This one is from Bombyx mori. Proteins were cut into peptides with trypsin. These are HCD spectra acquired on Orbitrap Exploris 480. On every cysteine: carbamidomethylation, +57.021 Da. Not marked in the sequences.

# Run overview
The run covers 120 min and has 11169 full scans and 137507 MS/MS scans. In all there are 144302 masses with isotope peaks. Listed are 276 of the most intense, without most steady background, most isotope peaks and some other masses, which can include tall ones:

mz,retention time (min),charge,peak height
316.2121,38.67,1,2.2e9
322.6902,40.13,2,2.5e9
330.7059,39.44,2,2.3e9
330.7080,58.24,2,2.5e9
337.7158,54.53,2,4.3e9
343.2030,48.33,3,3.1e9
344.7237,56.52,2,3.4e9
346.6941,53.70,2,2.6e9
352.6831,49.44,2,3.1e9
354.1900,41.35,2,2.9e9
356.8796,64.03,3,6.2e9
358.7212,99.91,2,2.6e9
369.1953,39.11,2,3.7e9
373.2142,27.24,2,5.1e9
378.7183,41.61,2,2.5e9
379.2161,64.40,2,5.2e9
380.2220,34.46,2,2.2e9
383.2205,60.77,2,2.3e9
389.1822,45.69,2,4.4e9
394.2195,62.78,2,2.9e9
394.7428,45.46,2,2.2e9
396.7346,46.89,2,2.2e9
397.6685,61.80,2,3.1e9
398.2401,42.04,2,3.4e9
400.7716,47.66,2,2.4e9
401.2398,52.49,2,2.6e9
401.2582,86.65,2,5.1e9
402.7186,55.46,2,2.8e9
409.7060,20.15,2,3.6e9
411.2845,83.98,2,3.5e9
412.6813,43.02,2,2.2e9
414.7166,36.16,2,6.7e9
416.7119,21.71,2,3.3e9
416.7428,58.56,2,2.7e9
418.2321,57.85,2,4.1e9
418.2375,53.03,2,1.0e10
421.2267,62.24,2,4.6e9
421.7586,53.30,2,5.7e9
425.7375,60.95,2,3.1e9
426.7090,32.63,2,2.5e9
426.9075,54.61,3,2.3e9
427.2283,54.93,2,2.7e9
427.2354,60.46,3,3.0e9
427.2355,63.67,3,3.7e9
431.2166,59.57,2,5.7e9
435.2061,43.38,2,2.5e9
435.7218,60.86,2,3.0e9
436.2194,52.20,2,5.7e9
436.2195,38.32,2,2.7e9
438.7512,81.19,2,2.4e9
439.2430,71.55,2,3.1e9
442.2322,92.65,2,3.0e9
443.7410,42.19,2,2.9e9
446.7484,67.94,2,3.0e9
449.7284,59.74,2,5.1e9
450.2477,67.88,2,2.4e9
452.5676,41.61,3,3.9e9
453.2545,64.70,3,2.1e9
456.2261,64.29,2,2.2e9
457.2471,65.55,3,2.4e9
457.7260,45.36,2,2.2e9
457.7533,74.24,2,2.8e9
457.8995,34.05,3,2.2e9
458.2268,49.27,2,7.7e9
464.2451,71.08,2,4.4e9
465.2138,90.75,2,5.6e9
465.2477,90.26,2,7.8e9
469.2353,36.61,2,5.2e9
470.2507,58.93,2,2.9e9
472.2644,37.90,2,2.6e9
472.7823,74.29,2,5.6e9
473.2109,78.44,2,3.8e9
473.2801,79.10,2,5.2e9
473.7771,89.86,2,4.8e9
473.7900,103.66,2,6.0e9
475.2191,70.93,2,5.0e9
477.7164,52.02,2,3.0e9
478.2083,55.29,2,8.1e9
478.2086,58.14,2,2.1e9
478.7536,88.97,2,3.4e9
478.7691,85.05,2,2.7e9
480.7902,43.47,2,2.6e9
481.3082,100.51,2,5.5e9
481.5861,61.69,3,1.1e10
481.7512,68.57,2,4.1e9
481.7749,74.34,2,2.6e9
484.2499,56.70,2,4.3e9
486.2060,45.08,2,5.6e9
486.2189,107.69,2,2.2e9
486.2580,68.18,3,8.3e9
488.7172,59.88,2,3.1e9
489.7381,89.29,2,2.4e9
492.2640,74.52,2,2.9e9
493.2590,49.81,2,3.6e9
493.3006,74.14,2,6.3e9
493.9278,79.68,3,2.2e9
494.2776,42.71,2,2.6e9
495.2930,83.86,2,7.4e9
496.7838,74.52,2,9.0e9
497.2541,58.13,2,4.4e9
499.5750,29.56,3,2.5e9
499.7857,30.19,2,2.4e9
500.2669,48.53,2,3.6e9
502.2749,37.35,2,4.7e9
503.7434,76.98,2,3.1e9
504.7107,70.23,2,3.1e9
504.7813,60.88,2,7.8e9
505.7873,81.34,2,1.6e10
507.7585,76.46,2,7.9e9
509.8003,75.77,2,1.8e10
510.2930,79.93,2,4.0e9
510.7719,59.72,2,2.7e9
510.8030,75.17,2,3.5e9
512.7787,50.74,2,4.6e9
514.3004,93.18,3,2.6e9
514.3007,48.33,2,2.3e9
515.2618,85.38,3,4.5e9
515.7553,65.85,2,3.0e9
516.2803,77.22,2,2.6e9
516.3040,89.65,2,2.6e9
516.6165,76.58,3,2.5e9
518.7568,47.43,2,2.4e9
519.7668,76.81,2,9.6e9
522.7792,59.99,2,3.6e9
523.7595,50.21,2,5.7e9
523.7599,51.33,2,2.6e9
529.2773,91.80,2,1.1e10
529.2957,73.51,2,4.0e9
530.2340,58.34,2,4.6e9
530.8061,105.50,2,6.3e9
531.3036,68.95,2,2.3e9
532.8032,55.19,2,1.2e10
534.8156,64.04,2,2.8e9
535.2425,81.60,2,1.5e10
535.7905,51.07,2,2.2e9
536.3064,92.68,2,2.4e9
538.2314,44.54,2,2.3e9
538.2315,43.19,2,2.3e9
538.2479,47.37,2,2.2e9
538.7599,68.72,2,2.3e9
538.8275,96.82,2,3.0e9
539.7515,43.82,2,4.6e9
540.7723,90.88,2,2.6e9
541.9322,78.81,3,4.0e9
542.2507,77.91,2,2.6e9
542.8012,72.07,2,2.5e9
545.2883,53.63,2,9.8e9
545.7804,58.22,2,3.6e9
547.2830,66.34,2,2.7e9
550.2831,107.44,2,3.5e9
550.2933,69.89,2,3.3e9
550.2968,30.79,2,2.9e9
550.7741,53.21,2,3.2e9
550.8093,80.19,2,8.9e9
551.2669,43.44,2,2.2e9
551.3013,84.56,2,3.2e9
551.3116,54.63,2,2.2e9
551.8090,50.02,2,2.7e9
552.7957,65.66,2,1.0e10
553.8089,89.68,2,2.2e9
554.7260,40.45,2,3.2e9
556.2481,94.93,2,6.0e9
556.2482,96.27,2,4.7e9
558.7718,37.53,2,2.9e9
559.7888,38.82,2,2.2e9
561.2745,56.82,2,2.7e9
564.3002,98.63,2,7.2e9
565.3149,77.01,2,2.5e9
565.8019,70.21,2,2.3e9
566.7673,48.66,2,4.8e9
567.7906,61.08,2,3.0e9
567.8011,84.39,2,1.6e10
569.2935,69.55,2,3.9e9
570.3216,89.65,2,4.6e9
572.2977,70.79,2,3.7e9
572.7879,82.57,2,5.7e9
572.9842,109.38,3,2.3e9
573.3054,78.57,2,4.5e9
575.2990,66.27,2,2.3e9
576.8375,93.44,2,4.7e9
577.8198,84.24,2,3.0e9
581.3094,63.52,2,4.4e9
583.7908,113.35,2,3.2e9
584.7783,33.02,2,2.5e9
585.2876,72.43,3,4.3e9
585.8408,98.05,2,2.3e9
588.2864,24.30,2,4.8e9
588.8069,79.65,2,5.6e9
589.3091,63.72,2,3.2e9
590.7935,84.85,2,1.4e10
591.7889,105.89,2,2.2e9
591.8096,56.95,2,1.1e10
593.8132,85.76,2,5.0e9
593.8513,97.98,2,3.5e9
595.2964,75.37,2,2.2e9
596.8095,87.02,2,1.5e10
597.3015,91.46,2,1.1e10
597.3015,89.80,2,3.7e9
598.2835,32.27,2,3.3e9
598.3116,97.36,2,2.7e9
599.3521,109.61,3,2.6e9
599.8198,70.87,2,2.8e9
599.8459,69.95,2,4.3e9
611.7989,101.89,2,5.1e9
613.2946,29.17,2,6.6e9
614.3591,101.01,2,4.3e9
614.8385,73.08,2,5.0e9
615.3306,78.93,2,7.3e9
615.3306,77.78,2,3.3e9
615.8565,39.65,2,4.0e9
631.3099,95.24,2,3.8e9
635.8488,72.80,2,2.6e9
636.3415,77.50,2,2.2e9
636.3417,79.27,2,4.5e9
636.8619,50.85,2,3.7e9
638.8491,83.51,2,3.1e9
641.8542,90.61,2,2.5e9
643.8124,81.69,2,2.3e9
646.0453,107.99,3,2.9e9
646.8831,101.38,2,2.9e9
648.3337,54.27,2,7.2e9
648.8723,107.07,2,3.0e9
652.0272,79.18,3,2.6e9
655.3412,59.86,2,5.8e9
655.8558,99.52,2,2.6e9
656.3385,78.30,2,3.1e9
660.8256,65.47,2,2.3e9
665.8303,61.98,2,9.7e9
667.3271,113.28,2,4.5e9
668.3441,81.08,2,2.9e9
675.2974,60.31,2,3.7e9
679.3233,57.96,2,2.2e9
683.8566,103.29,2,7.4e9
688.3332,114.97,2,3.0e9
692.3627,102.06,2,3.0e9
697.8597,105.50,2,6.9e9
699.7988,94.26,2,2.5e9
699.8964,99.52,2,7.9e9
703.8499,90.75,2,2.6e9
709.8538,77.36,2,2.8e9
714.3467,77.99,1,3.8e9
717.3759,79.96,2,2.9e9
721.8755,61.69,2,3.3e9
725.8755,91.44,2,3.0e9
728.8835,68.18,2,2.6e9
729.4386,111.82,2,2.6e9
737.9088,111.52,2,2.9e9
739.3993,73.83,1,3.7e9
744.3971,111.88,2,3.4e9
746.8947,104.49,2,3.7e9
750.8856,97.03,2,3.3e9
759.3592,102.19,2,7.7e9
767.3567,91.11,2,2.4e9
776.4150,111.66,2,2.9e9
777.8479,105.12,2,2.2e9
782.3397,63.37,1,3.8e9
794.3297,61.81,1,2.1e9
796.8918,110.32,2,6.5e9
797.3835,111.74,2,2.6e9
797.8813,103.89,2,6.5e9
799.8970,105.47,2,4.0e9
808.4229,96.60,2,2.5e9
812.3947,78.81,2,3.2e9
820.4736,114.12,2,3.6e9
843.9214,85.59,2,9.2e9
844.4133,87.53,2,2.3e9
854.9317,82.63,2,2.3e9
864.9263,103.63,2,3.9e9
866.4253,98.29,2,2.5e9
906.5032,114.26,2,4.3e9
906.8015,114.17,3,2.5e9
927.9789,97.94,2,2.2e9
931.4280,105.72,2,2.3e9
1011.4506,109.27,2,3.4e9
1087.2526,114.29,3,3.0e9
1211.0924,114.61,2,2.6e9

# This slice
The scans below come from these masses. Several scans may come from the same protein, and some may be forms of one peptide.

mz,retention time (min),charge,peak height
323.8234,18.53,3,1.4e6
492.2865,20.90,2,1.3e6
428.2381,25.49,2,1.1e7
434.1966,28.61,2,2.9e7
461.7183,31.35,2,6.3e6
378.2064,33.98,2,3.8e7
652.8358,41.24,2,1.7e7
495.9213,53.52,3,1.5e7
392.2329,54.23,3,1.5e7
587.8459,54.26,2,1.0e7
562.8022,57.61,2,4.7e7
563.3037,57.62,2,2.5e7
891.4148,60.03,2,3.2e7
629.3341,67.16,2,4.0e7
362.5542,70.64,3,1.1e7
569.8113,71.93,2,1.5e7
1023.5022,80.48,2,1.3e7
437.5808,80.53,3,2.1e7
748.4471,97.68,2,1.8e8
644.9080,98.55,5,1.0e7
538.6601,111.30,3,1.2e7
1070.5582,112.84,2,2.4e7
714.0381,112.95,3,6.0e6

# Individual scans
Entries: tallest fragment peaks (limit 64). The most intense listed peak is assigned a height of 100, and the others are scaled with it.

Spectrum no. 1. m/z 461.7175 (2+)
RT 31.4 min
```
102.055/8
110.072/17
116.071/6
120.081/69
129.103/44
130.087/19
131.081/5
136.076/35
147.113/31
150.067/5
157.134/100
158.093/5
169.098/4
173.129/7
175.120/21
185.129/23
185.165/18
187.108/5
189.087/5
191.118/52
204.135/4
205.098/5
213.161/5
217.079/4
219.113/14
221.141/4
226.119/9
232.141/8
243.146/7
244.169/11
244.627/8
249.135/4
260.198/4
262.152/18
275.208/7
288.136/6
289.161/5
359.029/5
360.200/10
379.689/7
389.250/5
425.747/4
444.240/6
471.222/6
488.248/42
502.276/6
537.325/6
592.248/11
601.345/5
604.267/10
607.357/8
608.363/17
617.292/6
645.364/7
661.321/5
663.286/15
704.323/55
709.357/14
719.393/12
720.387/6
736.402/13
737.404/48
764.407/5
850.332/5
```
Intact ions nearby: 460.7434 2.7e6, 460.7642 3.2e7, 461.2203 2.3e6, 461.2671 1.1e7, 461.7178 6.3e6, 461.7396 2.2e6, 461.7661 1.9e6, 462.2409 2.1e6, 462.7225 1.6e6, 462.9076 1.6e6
Peak identities:
* 175.120 = y1
* 262.152 = y2
* 488.248 = y4
* 244.627 = y4^2+
* 617.292 = y5
* 704.323 = y6
* 219.113 = b2
* 158.093 = y1-NH3
* 471.222 = y4-NH3
* 288.136 = b3-H2O
* 191.118 = a2
* 102.055 = E immonium
* 120.081 = F immonium
Suggested sequence: AFSEPESR, 99%

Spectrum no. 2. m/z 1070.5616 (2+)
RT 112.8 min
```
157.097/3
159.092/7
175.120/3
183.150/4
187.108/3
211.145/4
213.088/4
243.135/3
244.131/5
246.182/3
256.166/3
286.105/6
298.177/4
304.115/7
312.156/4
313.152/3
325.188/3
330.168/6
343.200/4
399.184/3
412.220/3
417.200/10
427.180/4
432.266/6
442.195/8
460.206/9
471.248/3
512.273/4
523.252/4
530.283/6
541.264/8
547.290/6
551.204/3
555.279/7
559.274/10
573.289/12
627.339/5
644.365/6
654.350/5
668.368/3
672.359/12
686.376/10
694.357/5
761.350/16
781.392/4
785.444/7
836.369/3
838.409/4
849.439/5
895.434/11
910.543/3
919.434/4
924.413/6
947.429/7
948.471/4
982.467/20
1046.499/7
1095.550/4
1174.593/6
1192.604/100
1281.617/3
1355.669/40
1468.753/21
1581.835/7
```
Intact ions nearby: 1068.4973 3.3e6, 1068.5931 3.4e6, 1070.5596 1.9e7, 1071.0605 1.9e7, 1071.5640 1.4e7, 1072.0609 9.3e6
Peak identities:
* 246.182 = y2
* 432.266 = y3
* 547.290 = y4
* 694.357 = y5
* 781.392 = y6
* 838.409 = y7
* 895.434 = y8
* 982.467 = y9
* 1095.550 = y10
* 1192.604 = y11
* 1355.669 = y12
* 1468.753 = y13
* 1581.835 = y14
* 157.097 = b2
* 256.166 = b3
* 343.200 = b4
* 559.274 = b6
* 672.359 = b7
* 785.444 = b8
* 1174.593 = y11-H2O
* 325.188 = b4-H2O
* 412.220 = b5-H2O
* 541.264 = b6-H2O
* 654.350 = b7-H2O
* 644.365 = a7
* 183.150 = int(PI-CO)
* 187.108 = int(VS)
* 211.145 = int(PI)
* 243.135 = int(EI)
* 244.131 = int(GVS)
* 286.105 = int(SSE-H2O)
* 298.177 = int(PIS)
* 304.115 = int(SSE)
* 312.156 = int(SEI-H2O)
* 330.168 = int(SEI)
* 417.200 = int(SSEI)
* 159.092 = W immonium
Suggested sequence: VGVSSEILYPISGGSFDWVK, 90%

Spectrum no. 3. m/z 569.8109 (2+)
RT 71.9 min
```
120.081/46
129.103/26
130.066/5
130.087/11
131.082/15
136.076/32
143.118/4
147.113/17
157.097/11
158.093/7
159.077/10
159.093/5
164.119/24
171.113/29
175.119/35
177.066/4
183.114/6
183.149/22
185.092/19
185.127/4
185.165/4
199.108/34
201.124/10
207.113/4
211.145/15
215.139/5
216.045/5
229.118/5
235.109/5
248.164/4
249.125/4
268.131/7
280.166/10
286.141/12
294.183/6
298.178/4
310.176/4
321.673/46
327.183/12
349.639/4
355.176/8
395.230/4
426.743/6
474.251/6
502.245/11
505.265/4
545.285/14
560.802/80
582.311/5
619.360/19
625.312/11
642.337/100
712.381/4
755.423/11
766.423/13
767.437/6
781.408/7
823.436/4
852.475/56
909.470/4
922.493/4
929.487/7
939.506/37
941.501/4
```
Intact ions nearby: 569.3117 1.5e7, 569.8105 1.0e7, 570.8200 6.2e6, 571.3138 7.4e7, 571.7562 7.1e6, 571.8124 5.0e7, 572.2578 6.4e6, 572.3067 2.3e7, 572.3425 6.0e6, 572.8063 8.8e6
Peak identities:
* 175.119 = y1
* 545.285 = y4
* 642.337 = y5
* 321.673 = y5^2+
* 755.423 = y6
* 852.475 = y7
* 426.743 = y7^2+
* 939.506 = y8
* 199.108 = b2
* 286.141 = b3
* 158.093 = y1-NH3
* 625.312 = y5-NH3
* 268.131 = b3-H2O
* 171.113 = a2
* 157.097 = int(PS-CO)
* 183.149 = int(PL-CO)
* 185.092 = int(PS)
* 211.145 = int(PL)
* 280.166 = int(SPL-H2O)
* 298.178 = int(SPL)
* 395.230 = int(PSPL)
* 159.093 = W immonium
Suggested sequence: TPSPLPPSWR as its M+1 isotope, 99%

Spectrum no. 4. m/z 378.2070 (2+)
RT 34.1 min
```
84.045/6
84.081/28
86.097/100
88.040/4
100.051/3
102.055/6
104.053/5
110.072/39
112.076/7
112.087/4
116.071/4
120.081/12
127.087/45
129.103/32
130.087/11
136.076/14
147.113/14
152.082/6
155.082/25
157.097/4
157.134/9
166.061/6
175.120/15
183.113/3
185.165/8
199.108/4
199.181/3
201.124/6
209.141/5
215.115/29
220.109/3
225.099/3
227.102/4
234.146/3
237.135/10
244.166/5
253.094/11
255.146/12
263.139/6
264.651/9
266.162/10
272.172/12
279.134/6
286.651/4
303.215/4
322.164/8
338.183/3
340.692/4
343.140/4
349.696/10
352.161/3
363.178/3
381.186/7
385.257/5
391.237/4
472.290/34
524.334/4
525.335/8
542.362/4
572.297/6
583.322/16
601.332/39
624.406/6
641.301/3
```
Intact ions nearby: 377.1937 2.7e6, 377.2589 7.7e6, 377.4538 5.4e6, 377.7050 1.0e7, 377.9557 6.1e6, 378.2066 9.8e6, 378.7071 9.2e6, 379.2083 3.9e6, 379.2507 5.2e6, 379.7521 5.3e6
Peak identities:
* 175.120 = y1
* 272.172 = y2
* 385.257 = y3
* 472.290 = y4
* 601.332 = y5
* 349.696 = y6^2+
* 155.082 = b2
* 255.146 = y2-NH3
* 583.322 = y5-H2O
* 340.692 = y6-H2O^2+
* 127.087 = a2
* 183.113 = int(SL-H2O)
* 199.108 = int(PE-CO)
* 201.124 = int(SL)
* 227.102 = int(PE)
* 84.045 = E-H2O immonium
* 86.097 = L/I immonium
* 102.055 = E immonium
* 112.087 = R-NH3 immonium
Suggested sequence: GPESLPR, 99%

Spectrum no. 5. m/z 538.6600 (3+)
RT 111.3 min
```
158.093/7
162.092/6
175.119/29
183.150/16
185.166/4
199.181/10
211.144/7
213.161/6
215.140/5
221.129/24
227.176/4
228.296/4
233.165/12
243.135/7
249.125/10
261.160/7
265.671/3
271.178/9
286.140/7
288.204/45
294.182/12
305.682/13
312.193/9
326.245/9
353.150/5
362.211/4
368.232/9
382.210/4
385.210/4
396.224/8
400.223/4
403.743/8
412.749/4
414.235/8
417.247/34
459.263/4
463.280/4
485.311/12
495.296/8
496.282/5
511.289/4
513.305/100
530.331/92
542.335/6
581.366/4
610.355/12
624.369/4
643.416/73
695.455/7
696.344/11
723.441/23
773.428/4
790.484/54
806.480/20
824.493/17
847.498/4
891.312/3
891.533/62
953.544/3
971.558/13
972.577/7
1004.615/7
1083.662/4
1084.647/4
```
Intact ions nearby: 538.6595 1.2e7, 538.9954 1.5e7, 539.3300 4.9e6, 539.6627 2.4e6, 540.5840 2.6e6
Peak identities:
* 175.119 = y1
* 288.204 = y2
* 417.247 = y3
* 530.331 = y4
* 265.671 = y4^2+
* 643.416 = y5
* 790.484 = y6
* 891.533 = y7
* 1004.615 = y8
* 414.235 = b4
* 513.305 = b5
* 610.355 = b6
* 305.682 = b6^2+
* 723.441 = b7
* 824.493 = b8
* 412.749 = b8^2+
* 971.558 = b9
* 1084.647 = b10
* 158.093 = y1-NH3
* 271.178 = y2-NH3
* 400.223 = y3-NH3
* 1083.662 = y9-H2O
* 542.335 = y9-H2O^2+
* 211.144 = b2-NH3
* 396.224 = b4-H2O
* 495.296 = b5-H2O
* 496.282 = b5-NH3
* 806.480 = b8-H2O
* 403.743 = b8-H2O^2+
* 953.544 = b9-H2O
* 485.311 = a5
* 199.181 = int(LI-CO)
* 215.140 = int(IT)
* 221.129 = int(TF-CO)
* 227.176 = int(LI)
* 233.165 = int(FL-CO)
* 243.135 = int(IE)
* 249.125 = int(TF)
* 261.160 = int(FL)
* 286.140 = int(VAD)
* 294.182 = int(PIT-H2O)
* 312.193 = int(PIT)
* 362.211 = int(ITF)
* 385.210 = int(VADV)
* 459.263 = int(PITF)
Suggested sequence: KVADVPITFLIELR, 99%

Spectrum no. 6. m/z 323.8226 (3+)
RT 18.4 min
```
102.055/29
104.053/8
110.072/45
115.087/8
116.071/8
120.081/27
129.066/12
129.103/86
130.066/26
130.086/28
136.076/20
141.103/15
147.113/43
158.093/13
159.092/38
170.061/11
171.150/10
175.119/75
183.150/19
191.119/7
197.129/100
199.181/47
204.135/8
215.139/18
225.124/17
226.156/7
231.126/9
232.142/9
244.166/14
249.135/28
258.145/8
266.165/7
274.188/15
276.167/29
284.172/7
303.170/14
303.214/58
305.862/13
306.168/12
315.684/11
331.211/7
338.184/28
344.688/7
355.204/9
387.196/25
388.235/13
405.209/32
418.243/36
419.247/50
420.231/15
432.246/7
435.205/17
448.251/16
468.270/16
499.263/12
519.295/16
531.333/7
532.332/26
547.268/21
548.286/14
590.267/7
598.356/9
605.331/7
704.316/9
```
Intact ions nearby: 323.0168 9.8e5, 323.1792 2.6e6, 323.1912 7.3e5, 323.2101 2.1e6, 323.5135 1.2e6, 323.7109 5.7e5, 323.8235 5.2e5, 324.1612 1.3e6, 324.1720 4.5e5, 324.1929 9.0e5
Peak identities:
* 175.119 = y1
* 338.184 = y2
* 590.267 = y4
* 704.316 = y5
* 158.093 = y1-NH3
* 435.205 = y3-H2O
* 141.103 = a2
* 110.072 = H immonium
* 136.076 = Y immonium
Suggested sequence: APPNHDYR, 99%

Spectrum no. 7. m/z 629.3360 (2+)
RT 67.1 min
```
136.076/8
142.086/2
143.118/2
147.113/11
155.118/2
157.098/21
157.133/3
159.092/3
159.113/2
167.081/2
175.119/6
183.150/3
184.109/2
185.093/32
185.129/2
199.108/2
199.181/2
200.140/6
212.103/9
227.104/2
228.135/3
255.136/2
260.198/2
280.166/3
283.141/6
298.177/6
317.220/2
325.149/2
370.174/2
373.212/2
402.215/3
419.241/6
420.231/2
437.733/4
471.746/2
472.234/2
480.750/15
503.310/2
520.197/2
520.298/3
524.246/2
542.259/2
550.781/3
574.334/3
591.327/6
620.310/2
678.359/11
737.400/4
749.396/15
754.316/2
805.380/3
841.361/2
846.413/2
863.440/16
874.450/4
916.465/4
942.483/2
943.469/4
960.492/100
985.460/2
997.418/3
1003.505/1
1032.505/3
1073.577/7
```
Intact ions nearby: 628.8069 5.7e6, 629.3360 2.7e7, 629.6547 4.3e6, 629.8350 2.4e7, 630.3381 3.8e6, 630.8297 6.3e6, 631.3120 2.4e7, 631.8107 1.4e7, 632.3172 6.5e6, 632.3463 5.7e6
Peak identities:
* 175.119 = y1
* 419.241 = y3
* 591.327 = y5
* 678.359 = y6
* 749.396 = y7
* 863.440 = y8
* 960.492 = y9
* 480.750 = y9^2+
* 1073.577 = y10
* 185.093 = b2
* 298.177 = b3
* 402.215 = y3-NH3
* 846.413 = y8-NH3
* 942.483 = y9-H2O
* 943.469 = y9-NH3
* 471.746 = y9-H2O^2+
* 472.234 = y9-NH3^2+
* 167.081 = b2-H2O
* 280.166 = b3-H2O
* 157.098 = a2
* 184.109 = int(PN-CO)
* 199.108 = int(TP)
* 212.103 = int(PN)
* 283.141 = int(PNA)
* 370.174 = int(PNAS)
* 542.259 = int(PNASAT)
Suggested sequence: SPIPNASATPFR, 99%

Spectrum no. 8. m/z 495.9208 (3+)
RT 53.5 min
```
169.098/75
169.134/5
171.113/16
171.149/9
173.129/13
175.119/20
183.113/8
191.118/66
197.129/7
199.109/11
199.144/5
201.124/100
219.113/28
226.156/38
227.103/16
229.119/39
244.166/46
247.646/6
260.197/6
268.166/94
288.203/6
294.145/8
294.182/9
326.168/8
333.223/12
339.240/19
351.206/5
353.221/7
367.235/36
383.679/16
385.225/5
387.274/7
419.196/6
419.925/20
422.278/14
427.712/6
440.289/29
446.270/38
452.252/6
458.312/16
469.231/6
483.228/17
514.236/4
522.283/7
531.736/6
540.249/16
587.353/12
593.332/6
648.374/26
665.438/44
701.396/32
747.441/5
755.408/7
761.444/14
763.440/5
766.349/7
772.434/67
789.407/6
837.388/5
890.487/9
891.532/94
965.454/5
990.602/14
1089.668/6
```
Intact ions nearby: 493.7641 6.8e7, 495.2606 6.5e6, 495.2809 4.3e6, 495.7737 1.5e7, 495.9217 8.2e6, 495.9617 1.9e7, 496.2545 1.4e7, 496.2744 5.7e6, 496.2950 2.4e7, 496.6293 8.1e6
Peak identities:
* 294.182 = y2
* 229.119 = b2
* 385.225 = b3
* 522.283 = b4
* 326.168 = b5^2+
* 766.349 = b6
* 383.679 = b6^2+
* 837.388 = b7
* 419.196 = b7^2+
* 965.454 = b8
* 483.228 = b8^2+
* 540.249 = b9^2+
* 531.736 = b9-NH3^2+
* 201.124 = a2
Suggested sequence: DLRHEDAQNLFK, 99%
Probably co-isolated: VEPAVVPEPKPVPK/3 at m/z 495.96, with y2 244.166, y4 440.289, y6 665.438, y8 891.532, y9 990.602, y10 1089.668

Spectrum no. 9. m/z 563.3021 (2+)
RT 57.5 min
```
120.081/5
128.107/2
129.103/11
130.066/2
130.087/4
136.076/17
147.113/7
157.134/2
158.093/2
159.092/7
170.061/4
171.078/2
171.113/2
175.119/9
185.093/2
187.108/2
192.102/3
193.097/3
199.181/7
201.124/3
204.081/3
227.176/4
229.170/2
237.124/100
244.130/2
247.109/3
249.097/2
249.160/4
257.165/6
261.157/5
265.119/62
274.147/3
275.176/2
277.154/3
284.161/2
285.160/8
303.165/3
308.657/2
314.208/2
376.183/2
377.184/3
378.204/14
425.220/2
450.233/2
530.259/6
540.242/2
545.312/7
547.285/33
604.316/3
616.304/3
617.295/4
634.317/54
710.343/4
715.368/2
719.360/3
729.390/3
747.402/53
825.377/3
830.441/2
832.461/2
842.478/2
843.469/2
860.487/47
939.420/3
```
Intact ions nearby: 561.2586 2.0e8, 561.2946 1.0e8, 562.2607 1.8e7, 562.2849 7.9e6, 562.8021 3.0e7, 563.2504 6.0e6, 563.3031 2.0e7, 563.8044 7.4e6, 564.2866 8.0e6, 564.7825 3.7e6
Peak identities:
* 175.119 = y1
* 450.233 = y4
* 547.285 = y5
* 274.147 = y5^2+
* 634.317 = y6
* 747.402 = y7
* 860.487 = y8
* 265.119 = b2
* 378.204 = b3
* 158.093 = y1-NH3
* 530.259 = y5-NH3
* 616.304 = y6-H2O
* 617.295 = y6-NH3
* 308.657 = y6-H2O^2+
* 729.390 = y7-H2O
* 842.478 = y8-H2O
* 247.109 = b2-H2O
* 237.124 = a2
* 185.093 = int(SP)
* 199.181 = int(LL-CO)
* 201.124 = int(LS)
* 227.176 = int(LL)
* 249.160 = int(YL-CO)
* 277.154 = int(YL)
* 314.208 = int(LLS)
* 136.076 = Y immonium
Suggested sequence: TYLLSPSSTR as its M+1 isotope, 99%

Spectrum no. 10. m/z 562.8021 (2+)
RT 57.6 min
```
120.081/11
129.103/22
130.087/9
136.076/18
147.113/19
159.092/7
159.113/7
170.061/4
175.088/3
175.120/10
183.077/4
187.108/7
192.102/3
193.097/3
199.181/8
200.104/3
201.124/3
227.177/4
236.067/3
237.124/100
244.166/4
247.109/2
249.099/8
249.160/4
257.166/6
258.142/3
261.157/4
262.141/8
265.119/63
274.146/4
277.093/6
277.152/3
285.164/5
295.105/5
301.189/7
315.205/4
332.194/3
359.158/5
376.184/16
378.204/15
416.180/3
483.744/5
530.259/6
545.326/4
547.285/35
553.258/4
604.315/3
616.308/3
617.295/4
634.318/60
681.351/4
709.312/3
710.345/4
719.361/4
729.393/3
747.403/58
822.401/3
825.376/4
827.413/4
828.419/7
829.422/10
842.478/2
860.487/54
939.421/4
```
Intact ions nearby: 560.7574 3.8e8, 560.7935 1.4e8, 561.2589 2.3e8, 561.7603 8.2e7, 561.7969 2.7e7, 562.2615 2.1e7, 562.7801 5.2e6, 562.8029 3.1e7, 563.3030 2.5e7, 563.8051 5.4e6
Peak identities:
* 175.120 = y1
* 547.285 = y5
* 274.146 = y5^2+
* 634.318 = y6
* 747.403 = y7
* 860.487 = y8
* 265.119 = b2
* 378.204 = b3
* 530.259 = y5-NH3
* 616.308 = y6-H2O
* 617.295 = y6-NH3
* 729.393 = y7-H2O
* 842.478 = y8-H2O
* 247.109 = b2-H2O
* 237.124 = a2
* 199.181 = int(LL-CO)
* 201.124 = int(LS)
* 227.177 = int(LL)
* 359.158 = int(SPSS)
* 136.076 = Y immonium
Suggested sequence: TYLLSPSSTR, 95%

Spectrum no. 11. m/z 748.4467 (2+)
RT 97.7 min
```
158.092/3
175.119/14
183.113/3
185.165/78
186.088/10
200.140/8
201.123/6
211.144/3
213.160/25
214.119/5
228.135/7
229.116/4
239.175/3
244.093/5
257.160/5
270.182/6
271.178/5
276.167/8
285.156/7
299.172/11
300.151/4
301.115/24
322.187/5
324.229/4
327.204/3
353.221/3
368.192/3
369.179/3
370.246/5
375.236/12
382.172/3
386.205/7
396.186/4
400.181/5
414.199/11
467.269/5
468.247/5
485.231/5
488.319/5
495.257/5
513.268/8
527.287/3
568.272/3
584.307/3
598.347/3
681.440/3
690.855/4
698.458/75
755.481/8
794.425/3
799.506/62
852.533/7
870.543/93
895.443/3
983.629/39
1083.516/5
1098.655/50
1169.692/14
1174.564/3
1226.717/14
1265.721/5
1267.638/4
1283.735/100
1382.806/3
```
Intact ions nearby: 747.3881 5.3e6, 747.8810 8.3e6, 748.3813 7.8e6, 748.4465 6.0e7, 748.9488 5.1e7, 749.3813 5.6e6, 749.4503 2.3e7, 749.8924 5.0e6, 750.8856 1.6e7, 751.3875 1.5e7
Peak identities:
* 175.119 = y1
* 276.167 = y2
* 375.236 = y3
* 488.319 = y4
* 698.458 = y6
* 799.506 = y7
* 870.543 = y8
* 983.629 = y9
* 1098.655 = y10
* 1169.692 = y11
* 1226.717 = y12
* 1283.735 = y13
* 1382.806 = y14
* 213.160 = b2
* 270.182 = b3
* 327.204 = b4
* 513.268 = b6
* 158.092 = y1-NH3
* 852.533 = y8-H2O
* 1265.721 = y13-H2O
* 495.257 = b6-H2O
* 185.165 = a2
* 183.113 = int(VT-H2O)
* 186.088 = int(GGA)
* 201.123 = int(VT)
* 211.144 = int(PL)
* 214.119 = int(VGG)
* 244.093 = int(GAD)
* 285.156 = int(VGGA)
* 301.115 = int(GGAD)
* 324.229 = int(PLI)
Suggested sequence: LVGGADLATPLIVTR, 99%

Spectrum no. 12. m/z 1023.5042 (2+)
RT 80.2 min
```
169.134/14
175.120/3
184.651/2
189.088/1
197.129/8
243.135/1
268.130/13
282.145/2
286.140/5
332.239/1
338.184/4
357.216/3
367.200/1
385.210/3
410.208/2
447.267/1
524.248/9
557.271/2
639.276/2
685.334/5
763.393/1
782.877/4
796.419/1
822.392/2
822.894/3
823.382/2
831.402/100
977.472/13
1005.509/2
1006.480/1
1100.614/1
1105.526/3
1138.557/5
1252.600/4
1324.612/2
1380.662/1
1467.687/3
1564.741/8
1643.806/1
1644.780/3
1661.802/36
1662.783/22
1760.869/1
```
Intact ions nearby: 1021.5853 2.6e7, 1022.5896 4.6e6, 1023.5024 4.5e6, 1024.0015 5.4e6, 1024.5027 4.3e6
Peak identities:
* 175.120 = y1
* 338.184 = y2
* 524.248 = y4
* 639.276 = y5
* 977.472 = y8
* 1105.526 = y9
* 1252.600 = y10
* 1380.662 = y11
* 1467.687 = y12
* 1564.741 = y13
* 782.877 = y13^2+
* 1661.802 = y14
* 831.402 = y14^2+
* 1760.869 = y15
* 189.088 = b2
* 286.140 = b3
* 385.210 = b4
* 1644.780 = y14-NH3
* 822.392 = y14-H2O^2+
* 822.894 = y14-NH3^2+
* 268.130 = b3-H2O
* 367.200 = b4-H2O
* 357.216 = a4
* 169.134 = int(PV-CO)
* 197.129 = int(PV)
* 282.145 = int(PPS)
* 410.208 = int(PPSQ)
* 557.271 = int(PPSQF)
* 685.334 = int(PPSQFQ)
Suggested sequence: STPVPPSQFQPQLDGEYR, 99%

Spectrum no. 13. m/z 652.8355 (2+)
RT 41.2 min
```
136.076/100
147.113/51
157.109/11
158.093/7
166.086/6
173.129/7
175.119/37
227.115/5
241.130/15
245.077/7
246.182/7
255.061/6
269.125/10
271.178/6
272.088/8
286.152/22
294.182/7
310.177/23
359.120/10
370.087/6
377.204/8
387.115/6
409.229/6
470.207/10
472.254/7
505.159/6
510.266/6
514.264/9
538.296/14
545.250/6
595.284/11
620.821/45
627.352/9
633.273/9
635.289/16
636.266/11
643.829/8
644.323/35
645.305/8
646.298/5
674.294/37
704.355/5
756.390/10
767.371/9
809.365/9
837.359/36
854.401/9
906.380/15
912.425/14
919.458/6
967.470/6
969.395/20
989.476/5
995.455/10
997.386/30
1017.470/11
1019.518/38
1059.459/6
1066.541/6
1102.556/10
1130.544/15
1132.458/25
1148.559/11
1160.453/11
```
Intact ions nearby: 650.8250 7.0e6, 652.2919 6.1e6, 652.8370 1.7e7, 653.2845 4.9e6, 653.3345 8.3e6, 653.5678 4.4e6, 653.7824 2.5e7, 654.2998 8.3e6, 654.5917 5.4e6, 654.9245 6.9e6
Peak identities:
* 175.119 = y1
* 538.296 = y4
* 1019.518 = y9
* 510.266 = y9^2+
* 1148.559 = y10
* 286.152 = b2
* 767.371 = b7
* 854.401 = b8
* 1017.470 = b9
* 1130.544 = b10
* 157.109 = y1-H2O
* 158.093 = y1-NH3
* 271.178 = y2-NH3
* 269.125 = b2-NH3
* 989.476 = a9
* 1102.556 = a10
* 643.829 = precursor-H2O^2+
* 644.323 = precursor-NH3^2+
* 136.076 = Y immonium
Suggested sequence: REPGPTESYLR, 99%

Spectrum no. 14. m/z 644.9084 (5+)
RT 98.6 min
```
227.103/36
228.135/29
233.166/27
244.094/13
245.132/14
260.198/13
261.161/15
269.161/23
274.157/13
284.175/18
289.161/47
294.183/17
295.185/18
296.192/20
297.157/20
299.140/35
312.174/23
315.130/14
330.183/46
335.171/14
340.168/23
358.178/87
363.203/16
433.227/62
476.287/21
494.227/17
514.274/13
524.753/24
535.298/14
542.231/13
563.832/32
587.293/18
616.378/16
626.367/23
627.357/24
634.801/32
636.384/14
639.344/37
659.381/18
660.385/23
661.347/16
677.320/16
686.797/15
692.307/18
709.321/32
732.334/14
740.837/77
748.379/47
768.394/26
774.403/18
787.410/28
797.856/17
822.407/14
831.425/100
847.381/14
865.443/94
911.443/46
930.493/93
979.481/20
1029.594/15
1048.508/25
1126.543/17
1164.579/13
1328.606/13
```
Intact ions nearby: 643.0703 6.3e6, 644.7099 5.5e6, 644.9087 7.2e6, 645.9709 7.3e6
Peak identities:
* 312.174 = y2
* 514.274 = y4
* 661.347 = y5
* 748.379 = y6
* 911.443 = y7
* 1048.508 = y8
* 524.753 = y8^2+
* 634.801 = y10^2+
* 692.307 = y11^2+
* 740.837 = y12^2+
* 494.227 = y12^3+
* 797.856 = y13^2+
* 847.381 = y14^2+
* 1328.606 = b11
* 732.334 = y12-NH3^2+
* 315.130 = int(AEN)
Suggested sequence: AMAENIEWHVFPVVNPDGYHYSFTTHR as its M+3 isotope, 90%

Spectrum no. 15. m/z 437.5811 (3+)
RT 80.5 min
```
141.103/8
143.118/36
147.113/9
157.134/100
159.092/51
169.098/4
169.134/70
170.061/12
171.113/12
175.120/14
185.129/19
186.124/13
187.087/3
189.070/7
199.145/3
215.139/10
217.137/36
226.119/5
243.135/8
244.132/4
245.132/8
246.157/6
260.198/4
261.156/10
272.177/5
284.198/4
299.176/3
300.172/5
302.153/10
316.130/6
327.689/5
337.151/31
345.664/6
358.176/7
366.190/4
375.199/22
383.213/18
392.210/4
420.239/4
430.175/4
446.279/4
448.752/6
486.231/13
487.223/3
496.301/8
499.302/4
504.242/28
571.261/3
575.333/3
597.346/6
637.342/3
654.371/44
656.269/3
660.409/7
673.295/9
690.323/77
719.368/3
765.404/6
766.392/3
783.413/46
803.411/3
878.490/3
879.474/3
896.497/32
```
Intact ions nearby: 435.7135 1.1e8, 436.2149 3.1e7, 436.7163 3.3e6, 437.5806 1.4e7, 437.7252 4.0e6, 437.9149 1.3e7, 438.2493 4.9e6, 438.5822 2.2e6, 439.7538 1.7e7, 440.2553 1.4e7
Peak identities:
* 175.120 = y1
* 246.157 = y2
* 383.213 = y3
* 496.301 = y4
* 597.346 = y5
* 299.176 = y5^2+
* 654.371 = y6
* 327.689 = y6^2+
* 783.413 = y7
* 392.210 = y7^2+
* 896.497 = y8
* 448.752 = y8^2+
* 245.132 = b2
* 302.153 = b3
* 366.190 = y3-NH3
* 637.342 = y6-NH3
* 765.404 = y7-H2O
* 766.392 = y7-NH3
* 878.490 = y8-H2O
* 879.474 = y8-NH3
* 217.137 = a2
* 284.198 = int(GIL)
Suggested sequence: LMGILEGTLHAR, 99%

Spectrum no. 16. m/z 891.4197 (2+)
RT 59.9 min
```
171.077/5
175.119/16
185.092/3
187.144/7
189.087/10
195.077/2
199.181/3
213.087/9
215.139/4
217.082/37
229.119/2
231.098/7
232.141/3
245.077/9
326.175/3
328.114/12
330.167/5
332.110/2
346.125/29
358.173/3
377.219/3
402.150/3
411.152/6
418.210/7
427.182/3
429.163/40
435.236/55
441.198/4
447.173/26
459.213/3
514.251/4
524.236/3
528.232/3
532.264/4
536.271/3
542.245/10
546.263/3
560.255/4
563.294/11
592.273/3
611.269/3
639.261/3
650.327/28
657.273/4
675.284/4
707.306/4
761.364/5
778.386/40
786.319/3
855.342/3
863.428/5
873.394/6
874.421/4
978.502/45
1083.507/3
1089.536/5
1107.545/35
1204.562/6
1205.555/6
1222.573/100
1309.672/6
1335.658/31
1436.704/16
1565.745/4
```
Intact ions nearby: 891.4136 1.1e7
Peak identities:
* 175.119 = y1
* 435.236 = y3
* 563.294 = y4
* 650.327 = y5
* 778.386 = y6
* 978.502 = y8
* 1107.545 = y9
* 1222.573 = y10
* 1335.658 = y11
* 1436.704 = y12
* 1565.745 = y13
* 217.082 = b2
* 346.125 = b3
* 447.173 = b4
* 560.255 = b5
* 675.284 = b6
* 418.210 = y3-NH3
* 546.263 = y4-NH3
* 761.364 = y6-NH3
* 1089.536 = y9-H2O
* 1204.562 = y10-H2O
* 1205.555 = y10-NH3
* 328.114 = b3-H2O
* 429.163 = b4-H2O
* 542.245 = b5-H2O
* 657.273 = b6-H2O
* 786.319 = b7-H2O
* 189.087 = a2
* 532.264 = a5
* 187.144 = int(TI-CO)
* 213.087 = int(ET-H2O)
* 215.139 = int(TI)
* 229.119 = int(ID)
* 231.098 = int(ET)
* 245.077 = int(DE)
* 330.167 = int(TID)
* 332.110 = int(DES)
* 459.213 = int(DETI)
Suggested sequence: TDETIDESIQSQPYR, 90%

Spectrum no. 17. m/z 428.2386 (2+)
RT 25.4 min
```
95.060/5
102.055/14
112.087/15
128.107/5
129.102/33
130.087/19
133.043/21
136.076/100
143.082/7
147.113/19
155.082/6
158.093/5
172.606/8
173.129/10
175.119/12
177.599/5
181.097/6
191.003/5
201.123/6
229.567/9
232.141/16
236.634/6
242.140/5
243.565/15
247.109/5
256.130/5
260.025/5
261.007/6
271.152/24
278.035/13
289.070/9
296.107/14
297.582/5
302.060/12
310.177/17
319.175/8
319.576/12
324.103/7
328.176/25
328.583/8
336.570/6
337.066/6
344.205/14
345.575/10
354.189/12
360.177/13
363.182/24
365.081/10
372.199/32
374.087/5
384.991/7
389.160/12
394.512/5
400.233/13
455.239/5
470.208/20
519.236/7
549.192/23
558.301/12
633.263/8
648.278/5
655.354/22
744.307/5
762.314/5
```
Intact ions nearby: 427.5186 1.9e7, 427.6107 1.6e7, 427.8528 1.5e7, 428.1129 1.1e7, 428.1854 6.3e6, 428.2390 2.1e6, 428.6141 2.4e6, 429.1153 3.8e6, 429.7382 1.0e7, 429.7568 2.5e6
Peak identities:
* 175.119 = y1
* 232.141 = y2
* 400.233 = y4
* 558.301 = y6
* 655.354 = y7
* 328.176 = y7^2+
* 201.123 = b2
* 158.093 = y1-NH3
* 242.140 = y5-H2O^2+
* 319.175 = y7-H2O^2+
* 173.129 = a2
* 112.087 = R-NH3 immonium
Suggested sequence: VTPGTPAGR, 98%
Probably co-isolated: RNTM[+15.9949]EYCYK/3 at m/z 427.52, with y1 147.113, b2 271.152, y2 310.177, b3 372.199, y3 470.208, b4 519.236, b5 648.278, y5 762.314

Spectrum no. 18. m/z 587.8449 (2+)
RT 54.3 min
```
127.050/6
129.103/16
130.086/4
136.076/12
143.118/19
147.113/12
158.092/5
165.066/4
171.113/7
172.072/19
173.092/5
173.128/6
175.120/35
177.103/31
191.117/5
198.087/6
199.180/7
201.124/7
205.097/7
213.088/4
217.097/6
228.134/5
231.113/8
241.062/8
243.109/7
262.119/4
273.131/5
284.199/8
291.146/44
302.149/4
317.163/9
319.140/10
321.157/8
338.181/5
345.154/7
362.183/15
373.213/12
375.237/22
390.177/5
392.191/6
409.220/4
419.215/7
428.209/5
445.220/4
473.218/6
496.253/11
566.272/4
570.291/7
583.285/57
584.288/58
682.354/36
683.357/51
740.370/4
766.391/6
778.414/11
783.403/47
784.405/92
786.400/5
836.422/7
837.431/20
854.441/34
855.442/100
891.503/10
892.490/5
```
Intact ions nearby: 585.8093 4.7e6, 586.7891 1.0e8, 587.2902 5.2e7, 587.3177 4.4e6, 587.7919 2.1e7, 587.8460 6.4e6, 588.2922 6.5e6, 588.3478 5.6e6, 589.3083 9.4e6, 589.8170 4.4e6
Peak identities:
* 147.113 = y1
* 373.213 = y3
* 778.414 = y6
* 891.503 = y7
* 171.113 = b2
* 284.199 = b3
* 129.103 = y1-H2O
* 130.086 = y1-NH3
* 143.118 = a2
* 136.076 = Y immonium
Suggested sequence: GIIINYKPEK, 90%
Probably co-isolated: GGGFATVSSAYR/2 at m/z 586.79, with b3 172.072, y1 175.120, b4 319.140, b5 390.177, y3 409.220, y4 496.253, y5 583.285, y6 682.354, y7 783.403, y8 854.441

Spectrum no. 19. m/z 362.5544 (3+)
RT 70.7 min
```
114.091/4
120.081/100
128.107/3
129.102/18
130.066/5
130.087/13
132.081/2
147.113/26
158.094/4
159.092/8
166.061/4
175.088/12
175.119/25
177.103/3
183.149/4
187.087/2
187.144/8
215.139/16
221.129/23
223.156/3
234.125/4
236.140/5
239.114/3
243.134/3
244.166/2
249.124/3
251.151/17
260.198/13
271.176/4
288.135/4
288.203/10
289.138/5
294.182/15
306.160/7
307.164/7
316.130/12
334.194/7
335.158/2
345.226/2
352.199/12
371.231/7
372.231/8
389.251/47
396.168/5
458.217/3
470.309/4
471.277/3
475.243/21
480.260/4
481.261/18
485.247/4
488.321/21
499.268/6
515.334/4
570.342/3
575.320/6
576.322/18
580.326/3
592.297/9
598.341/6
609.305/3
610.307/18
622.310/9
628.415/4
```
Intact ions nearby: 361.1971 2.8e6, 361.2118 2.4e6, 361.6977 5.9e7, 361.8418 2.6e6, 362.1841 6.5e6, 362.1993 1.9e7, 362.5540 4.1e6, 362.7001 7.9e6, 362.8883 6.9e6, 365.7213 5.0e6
Peak identities:
* 175.119 = y1
* 288.203 = y2
* 389.251 = y3
* 488.321 = y4
* 251.151 = b2
* 352.199 = b3
* 499.268 = b4
* 598.341 = b5
* 158.094 = y1-NH3
* 271.176 = y2-NH3
* 470.309 = y4-H2O
* 481.261 = b4-H2O
* 580.326 = b5-H2O
* 223.156 = a2
* 570.342 = a5
* 187.144 = int(TL-CO)
* 215.139 = int(TL)
* 221.129 = int(TF-CO)
* 239.114 = int(HT)
* 249.124 = int(TF)
* 120.081 = F immonium
Suggested sequence: LHTFVVTLR, 99%

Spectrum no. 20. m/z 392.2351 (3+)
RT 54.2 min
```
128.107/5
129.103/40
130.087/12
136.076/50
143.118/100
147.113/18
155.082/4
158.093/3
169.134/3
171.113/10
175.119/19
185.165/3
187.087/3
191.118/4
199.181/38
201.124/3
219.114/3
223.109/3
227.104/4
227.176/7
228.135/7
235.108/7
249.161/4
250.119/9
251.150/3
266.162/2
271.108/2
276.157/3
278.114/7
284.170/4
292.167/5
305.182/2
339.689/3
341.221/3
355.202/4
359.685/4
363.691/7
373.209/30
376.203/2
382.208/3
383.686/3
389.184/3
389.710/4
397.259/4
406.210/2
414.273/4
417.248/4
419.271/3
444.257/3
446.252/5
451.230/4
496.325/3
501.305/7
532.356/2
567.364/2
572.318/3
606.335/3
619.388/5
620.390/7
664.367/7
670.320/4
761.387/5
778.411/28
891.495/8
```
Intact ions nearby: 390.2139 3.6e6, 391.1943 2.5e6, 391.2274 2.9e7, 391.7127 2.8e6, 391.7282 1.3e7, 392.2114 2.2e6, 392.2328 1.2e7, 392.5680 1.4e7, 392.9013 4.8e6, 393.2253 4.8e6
The same neutral mass as scan 18, at another charge and at about the same time. Recurring here: that scan's b2, y1, y3, y6 and y7.
Peak identities:
* 147.113 = y1
* 276.157 = y2
* 373.209 = y3
* 501.305 = y4
* 664.367 = y5
* 778.411 = y6
* 389.710 = y6^2+
* 891.495 = y7
* 446.252 = y7^2+
* 171.113 = b2
* 129.103 = y1-H2O
* 130.087 = y1-NH3
* 355.202 = y3-H2O
* 761.387 = y6-NH3
* 143.118 = a2
* 199.181 = int(II-CO)
* 227.104 = int(PE)
* 227.176 = int(II)
* 228.135 = int(IN)
* 250.119 = int(NY-CO)
* 278.114 = int(NY)
* 292.167 = int(YK)
* 341.221 = int(IIN)
* 406.210 = int(NYK)
* 136.076 = Y immonium
Suggested sequence: GIIINYKPEK, 99%

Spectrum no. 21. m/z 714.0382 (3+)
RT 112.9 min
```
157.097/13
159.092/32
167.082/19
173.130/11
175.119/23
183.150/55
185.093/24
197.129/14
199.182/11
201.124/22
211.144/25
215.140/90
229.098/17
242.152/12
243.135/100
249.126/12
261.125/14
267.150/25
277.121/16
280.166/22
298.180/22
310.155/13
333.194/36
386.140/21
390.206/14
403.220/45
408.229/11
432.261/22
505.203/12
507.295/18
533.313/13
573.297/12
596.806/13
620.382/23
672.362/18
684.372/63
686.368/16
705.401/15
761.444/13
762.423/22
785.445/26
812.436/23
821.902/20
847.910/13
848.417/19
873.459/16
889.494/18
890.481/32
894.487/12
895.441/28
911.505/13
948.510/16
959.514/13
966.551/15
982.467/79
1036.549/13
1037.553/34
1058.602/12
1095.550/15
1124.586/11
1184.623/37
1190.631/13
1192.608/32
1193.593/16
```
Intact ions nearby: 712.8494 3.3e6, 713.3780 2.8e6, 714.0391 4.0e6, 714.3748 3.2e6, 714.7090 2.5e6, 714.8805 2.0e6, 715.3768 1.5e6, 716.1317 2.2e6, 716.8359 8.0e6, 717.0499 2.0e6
The same neutral mass as scan 2, at another charge and at about the same time. The peaks in common include that scan's b2, b7, b8, y3, y8, y9, y10 and y11.
Peak identities:
* 432.261 = y3
* 895.441 = y8
* 982.467 = y9
* 1095.550 = y10
* 1192.608 = y11
* 596.806 = y11^2+
* 157.097 = b2
* 672.362 = b7
* 785.445 = b8
* 948.510 = b9
* 159.092 = W immonium
Suggested sequence: VGVSSEILYPISGGSFDWVK, 90%

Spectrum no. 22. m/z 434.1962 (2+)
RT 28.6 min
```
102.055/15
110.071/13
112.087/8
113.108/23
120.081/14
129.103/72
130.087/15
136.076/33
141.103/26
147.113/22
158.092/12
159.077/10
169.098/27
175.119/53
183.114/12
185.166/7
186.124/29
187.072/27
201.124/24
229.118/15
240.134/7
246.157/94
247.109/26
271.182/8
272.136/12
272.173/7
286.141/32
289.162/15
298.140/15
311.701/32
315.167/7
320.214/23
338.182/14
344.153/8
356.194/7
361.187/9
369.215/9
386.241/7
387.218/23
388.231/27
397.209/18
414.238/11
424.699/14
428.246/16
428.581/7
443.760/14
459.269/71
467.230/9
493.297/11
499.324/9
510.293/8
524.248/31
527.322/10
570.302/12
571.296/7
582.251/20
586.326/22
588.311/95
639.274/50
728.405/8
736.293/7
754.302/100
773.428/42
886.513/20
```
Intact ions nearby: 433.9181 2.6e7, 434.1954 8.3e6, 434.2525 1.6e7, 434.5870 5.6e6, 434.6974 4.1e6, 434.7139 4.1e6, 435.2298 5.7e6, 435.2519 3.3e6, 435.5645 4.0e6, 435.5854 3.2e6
Peak identities:
* 175.119 = y1
* 246.157 = y2
* 361.187 = y3
* 524.248 = y4
* 639.274 = y5
* 754.302 = y6
* 229.118 = b2
* 158.092 = y1-NH3
* 736.293 = y6-H2O
* 201.124 = a2
* 112.087 = R-NH3 immonium
* 136.076 = Y immonium
Suggested sequence: IDDYDAR, 99%

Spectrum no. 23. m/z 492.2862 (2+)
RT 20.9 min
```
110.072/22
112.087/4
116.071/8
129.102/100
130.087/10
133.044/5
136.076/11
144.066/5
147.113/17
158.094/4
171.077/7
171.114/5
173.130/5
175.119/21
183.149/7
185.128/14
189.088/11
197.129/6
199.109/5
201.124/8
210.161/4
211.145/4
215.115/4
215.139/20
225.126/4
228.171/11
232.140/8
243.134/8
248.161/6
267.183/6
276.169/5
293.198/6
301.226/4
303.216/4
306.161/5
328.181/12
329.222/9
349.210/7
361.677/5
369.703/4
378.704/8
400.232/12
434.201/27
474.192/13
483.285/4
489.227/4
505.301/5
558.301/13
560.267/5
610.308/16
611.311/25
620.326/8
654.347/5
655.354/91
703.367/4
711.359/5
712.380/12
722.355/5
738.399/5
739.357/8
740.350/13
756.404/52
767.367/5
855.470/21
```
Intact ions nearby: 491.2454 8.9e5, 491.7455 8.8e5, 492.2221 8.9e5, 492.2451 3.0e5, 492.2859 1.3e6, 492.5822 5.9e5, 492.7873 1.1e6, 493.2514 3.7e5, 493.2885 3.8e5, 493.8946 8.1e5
Relative to scan 17, this peptide measures about 128.10 Da heavier. Shared peaks include scan 17's y1, y2, y4, y6, y7 and y7^2+. Moved by the same mass: that scan's b2 to 329.222 (b3 here).
Peak identities:
* 175.119 = y1
* 232.140 = y2
* 400.232 = y4
* 558.301 = y6
* 655.354 = y7
* 328.181 = y7^2+
* 756.404 = y8
* 378.704 = y8^2+
* 855.470 = y9
* 228.171 = b2
* 329.222 = b3
* 158.094 = y1-NH3
* 215.115 = y2-NH3
* 369.703 = y8-H2O^2+
* 210.161 = b2-H2O
* 211.145 = b2-NH3
* 301.226 = a3
* 112.087 = R-NH3 immonium
Suggested sequence: KVTPGTPAGR, 99%

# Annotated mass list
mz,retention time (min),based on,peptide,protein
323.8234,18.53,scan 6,APPNHDYR,PDZ domain-containing protein (A0A8R2G881)
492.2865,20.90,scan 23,KVTPGTPAGR,a variant or close relative of PDZ domain-containing protein (A0A8R2G881)
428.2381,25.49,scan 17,VTPGTPAGR,PDZ domain-containing protein (A0A8R2G881)
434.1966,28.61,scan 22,IDDYDAR,PDZ domain-containing protein (A0A8R2G881)
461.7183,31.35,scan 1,AFSEPESR,Peptidase M14 domain-containing protein (A0A8R2GCB3)
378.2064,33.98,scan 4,GPESLPR,PDZ domain-containing protein (A0A8R2G881)
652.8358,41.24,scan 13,REPGPTESYLR,PDZ domain-containing protein (A0A8R2G881)
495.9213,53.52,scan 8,DLRHEDAQNLFK,PDZ domain-containing protein (A0A8R2G881)
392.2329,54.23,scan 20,GIIINYKPEK,Peptidase M14 domain-containing protein (A0A8R2GCB3)
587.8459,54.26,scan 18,GIIINYKPEK,Peptidase M14 domain-containing protein (A0A8R2GCB3)
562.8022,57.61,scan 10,TYLLSPSSTR,PDZ domain-containing protein (A0A8R2G881)
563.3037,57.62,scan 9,TYLLSPSSTR as its M+1 isotope,PDZ domain-containing protein (A0A8R2G881)
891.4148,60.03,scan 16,TDETIDESIQSQPYR,PDZ domain-containing protein (A0A8R2G881)
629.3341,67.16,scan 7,SPIPNASATPFR,PDZ domain-containing protein (A0A8R2G881)
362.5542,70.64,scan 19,LHTFVVTLR,PDZ domain-containing protein (A0A8R2G881)
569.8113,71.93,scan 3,TPSPLPPSWR as its M+1 isotope,PDZ domain-containing protein (A0A8R2G881)
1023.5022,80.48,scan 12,STPVPPSQFQPQLDGEYR,PDZ domain-containing protein (A0A8R2G881)
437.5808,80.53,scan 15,LMGILEGTLHAR,Peptidase M14 domain-containing protein (A0A8R2GCB3)
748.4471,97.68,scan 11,LVGGADLATPLIVTR,PDZ domain-containing protein (A0A8R2G881)
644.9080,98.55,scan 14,AMAENIEWHVFPVVNPDGYHYSFTTHR as its M+3 isotope,Peptidase M14 domain-containing protein (A0A8R2GCB3)
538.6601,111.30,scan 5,KVADVPITFLIELR,Peptidase M14 domain-containing protein (A0A8R2GCB3)
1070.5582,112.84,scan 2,VGVSSEILYPISGGSFDWVK,Peptidase M14 domain-containing protein (A0A8R2GCB3)
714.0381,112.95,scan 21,VGVSSEILYPISGGSFDWVK,Peptidase M14 domain-containing protein (A0A8R2GCB3)

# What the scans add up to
- Scans 1, 2, 5, 14, 15, 18, 20 and 21: 6 peptides of Peptidase M14 domain-containing protein (A0A8R2GCB3). These scans cover residues 158-167, 171-182, 207-233, 287-294 and 364-397 of its 460 residues.
- Scans 3, 4, 6, 7, 8, 9, 10, 11, 12, 13, 16, 17, 19, 22 and 23: 14 peptides of PDZ domain-containing protein (A0A8R2G881) or of its close relatives.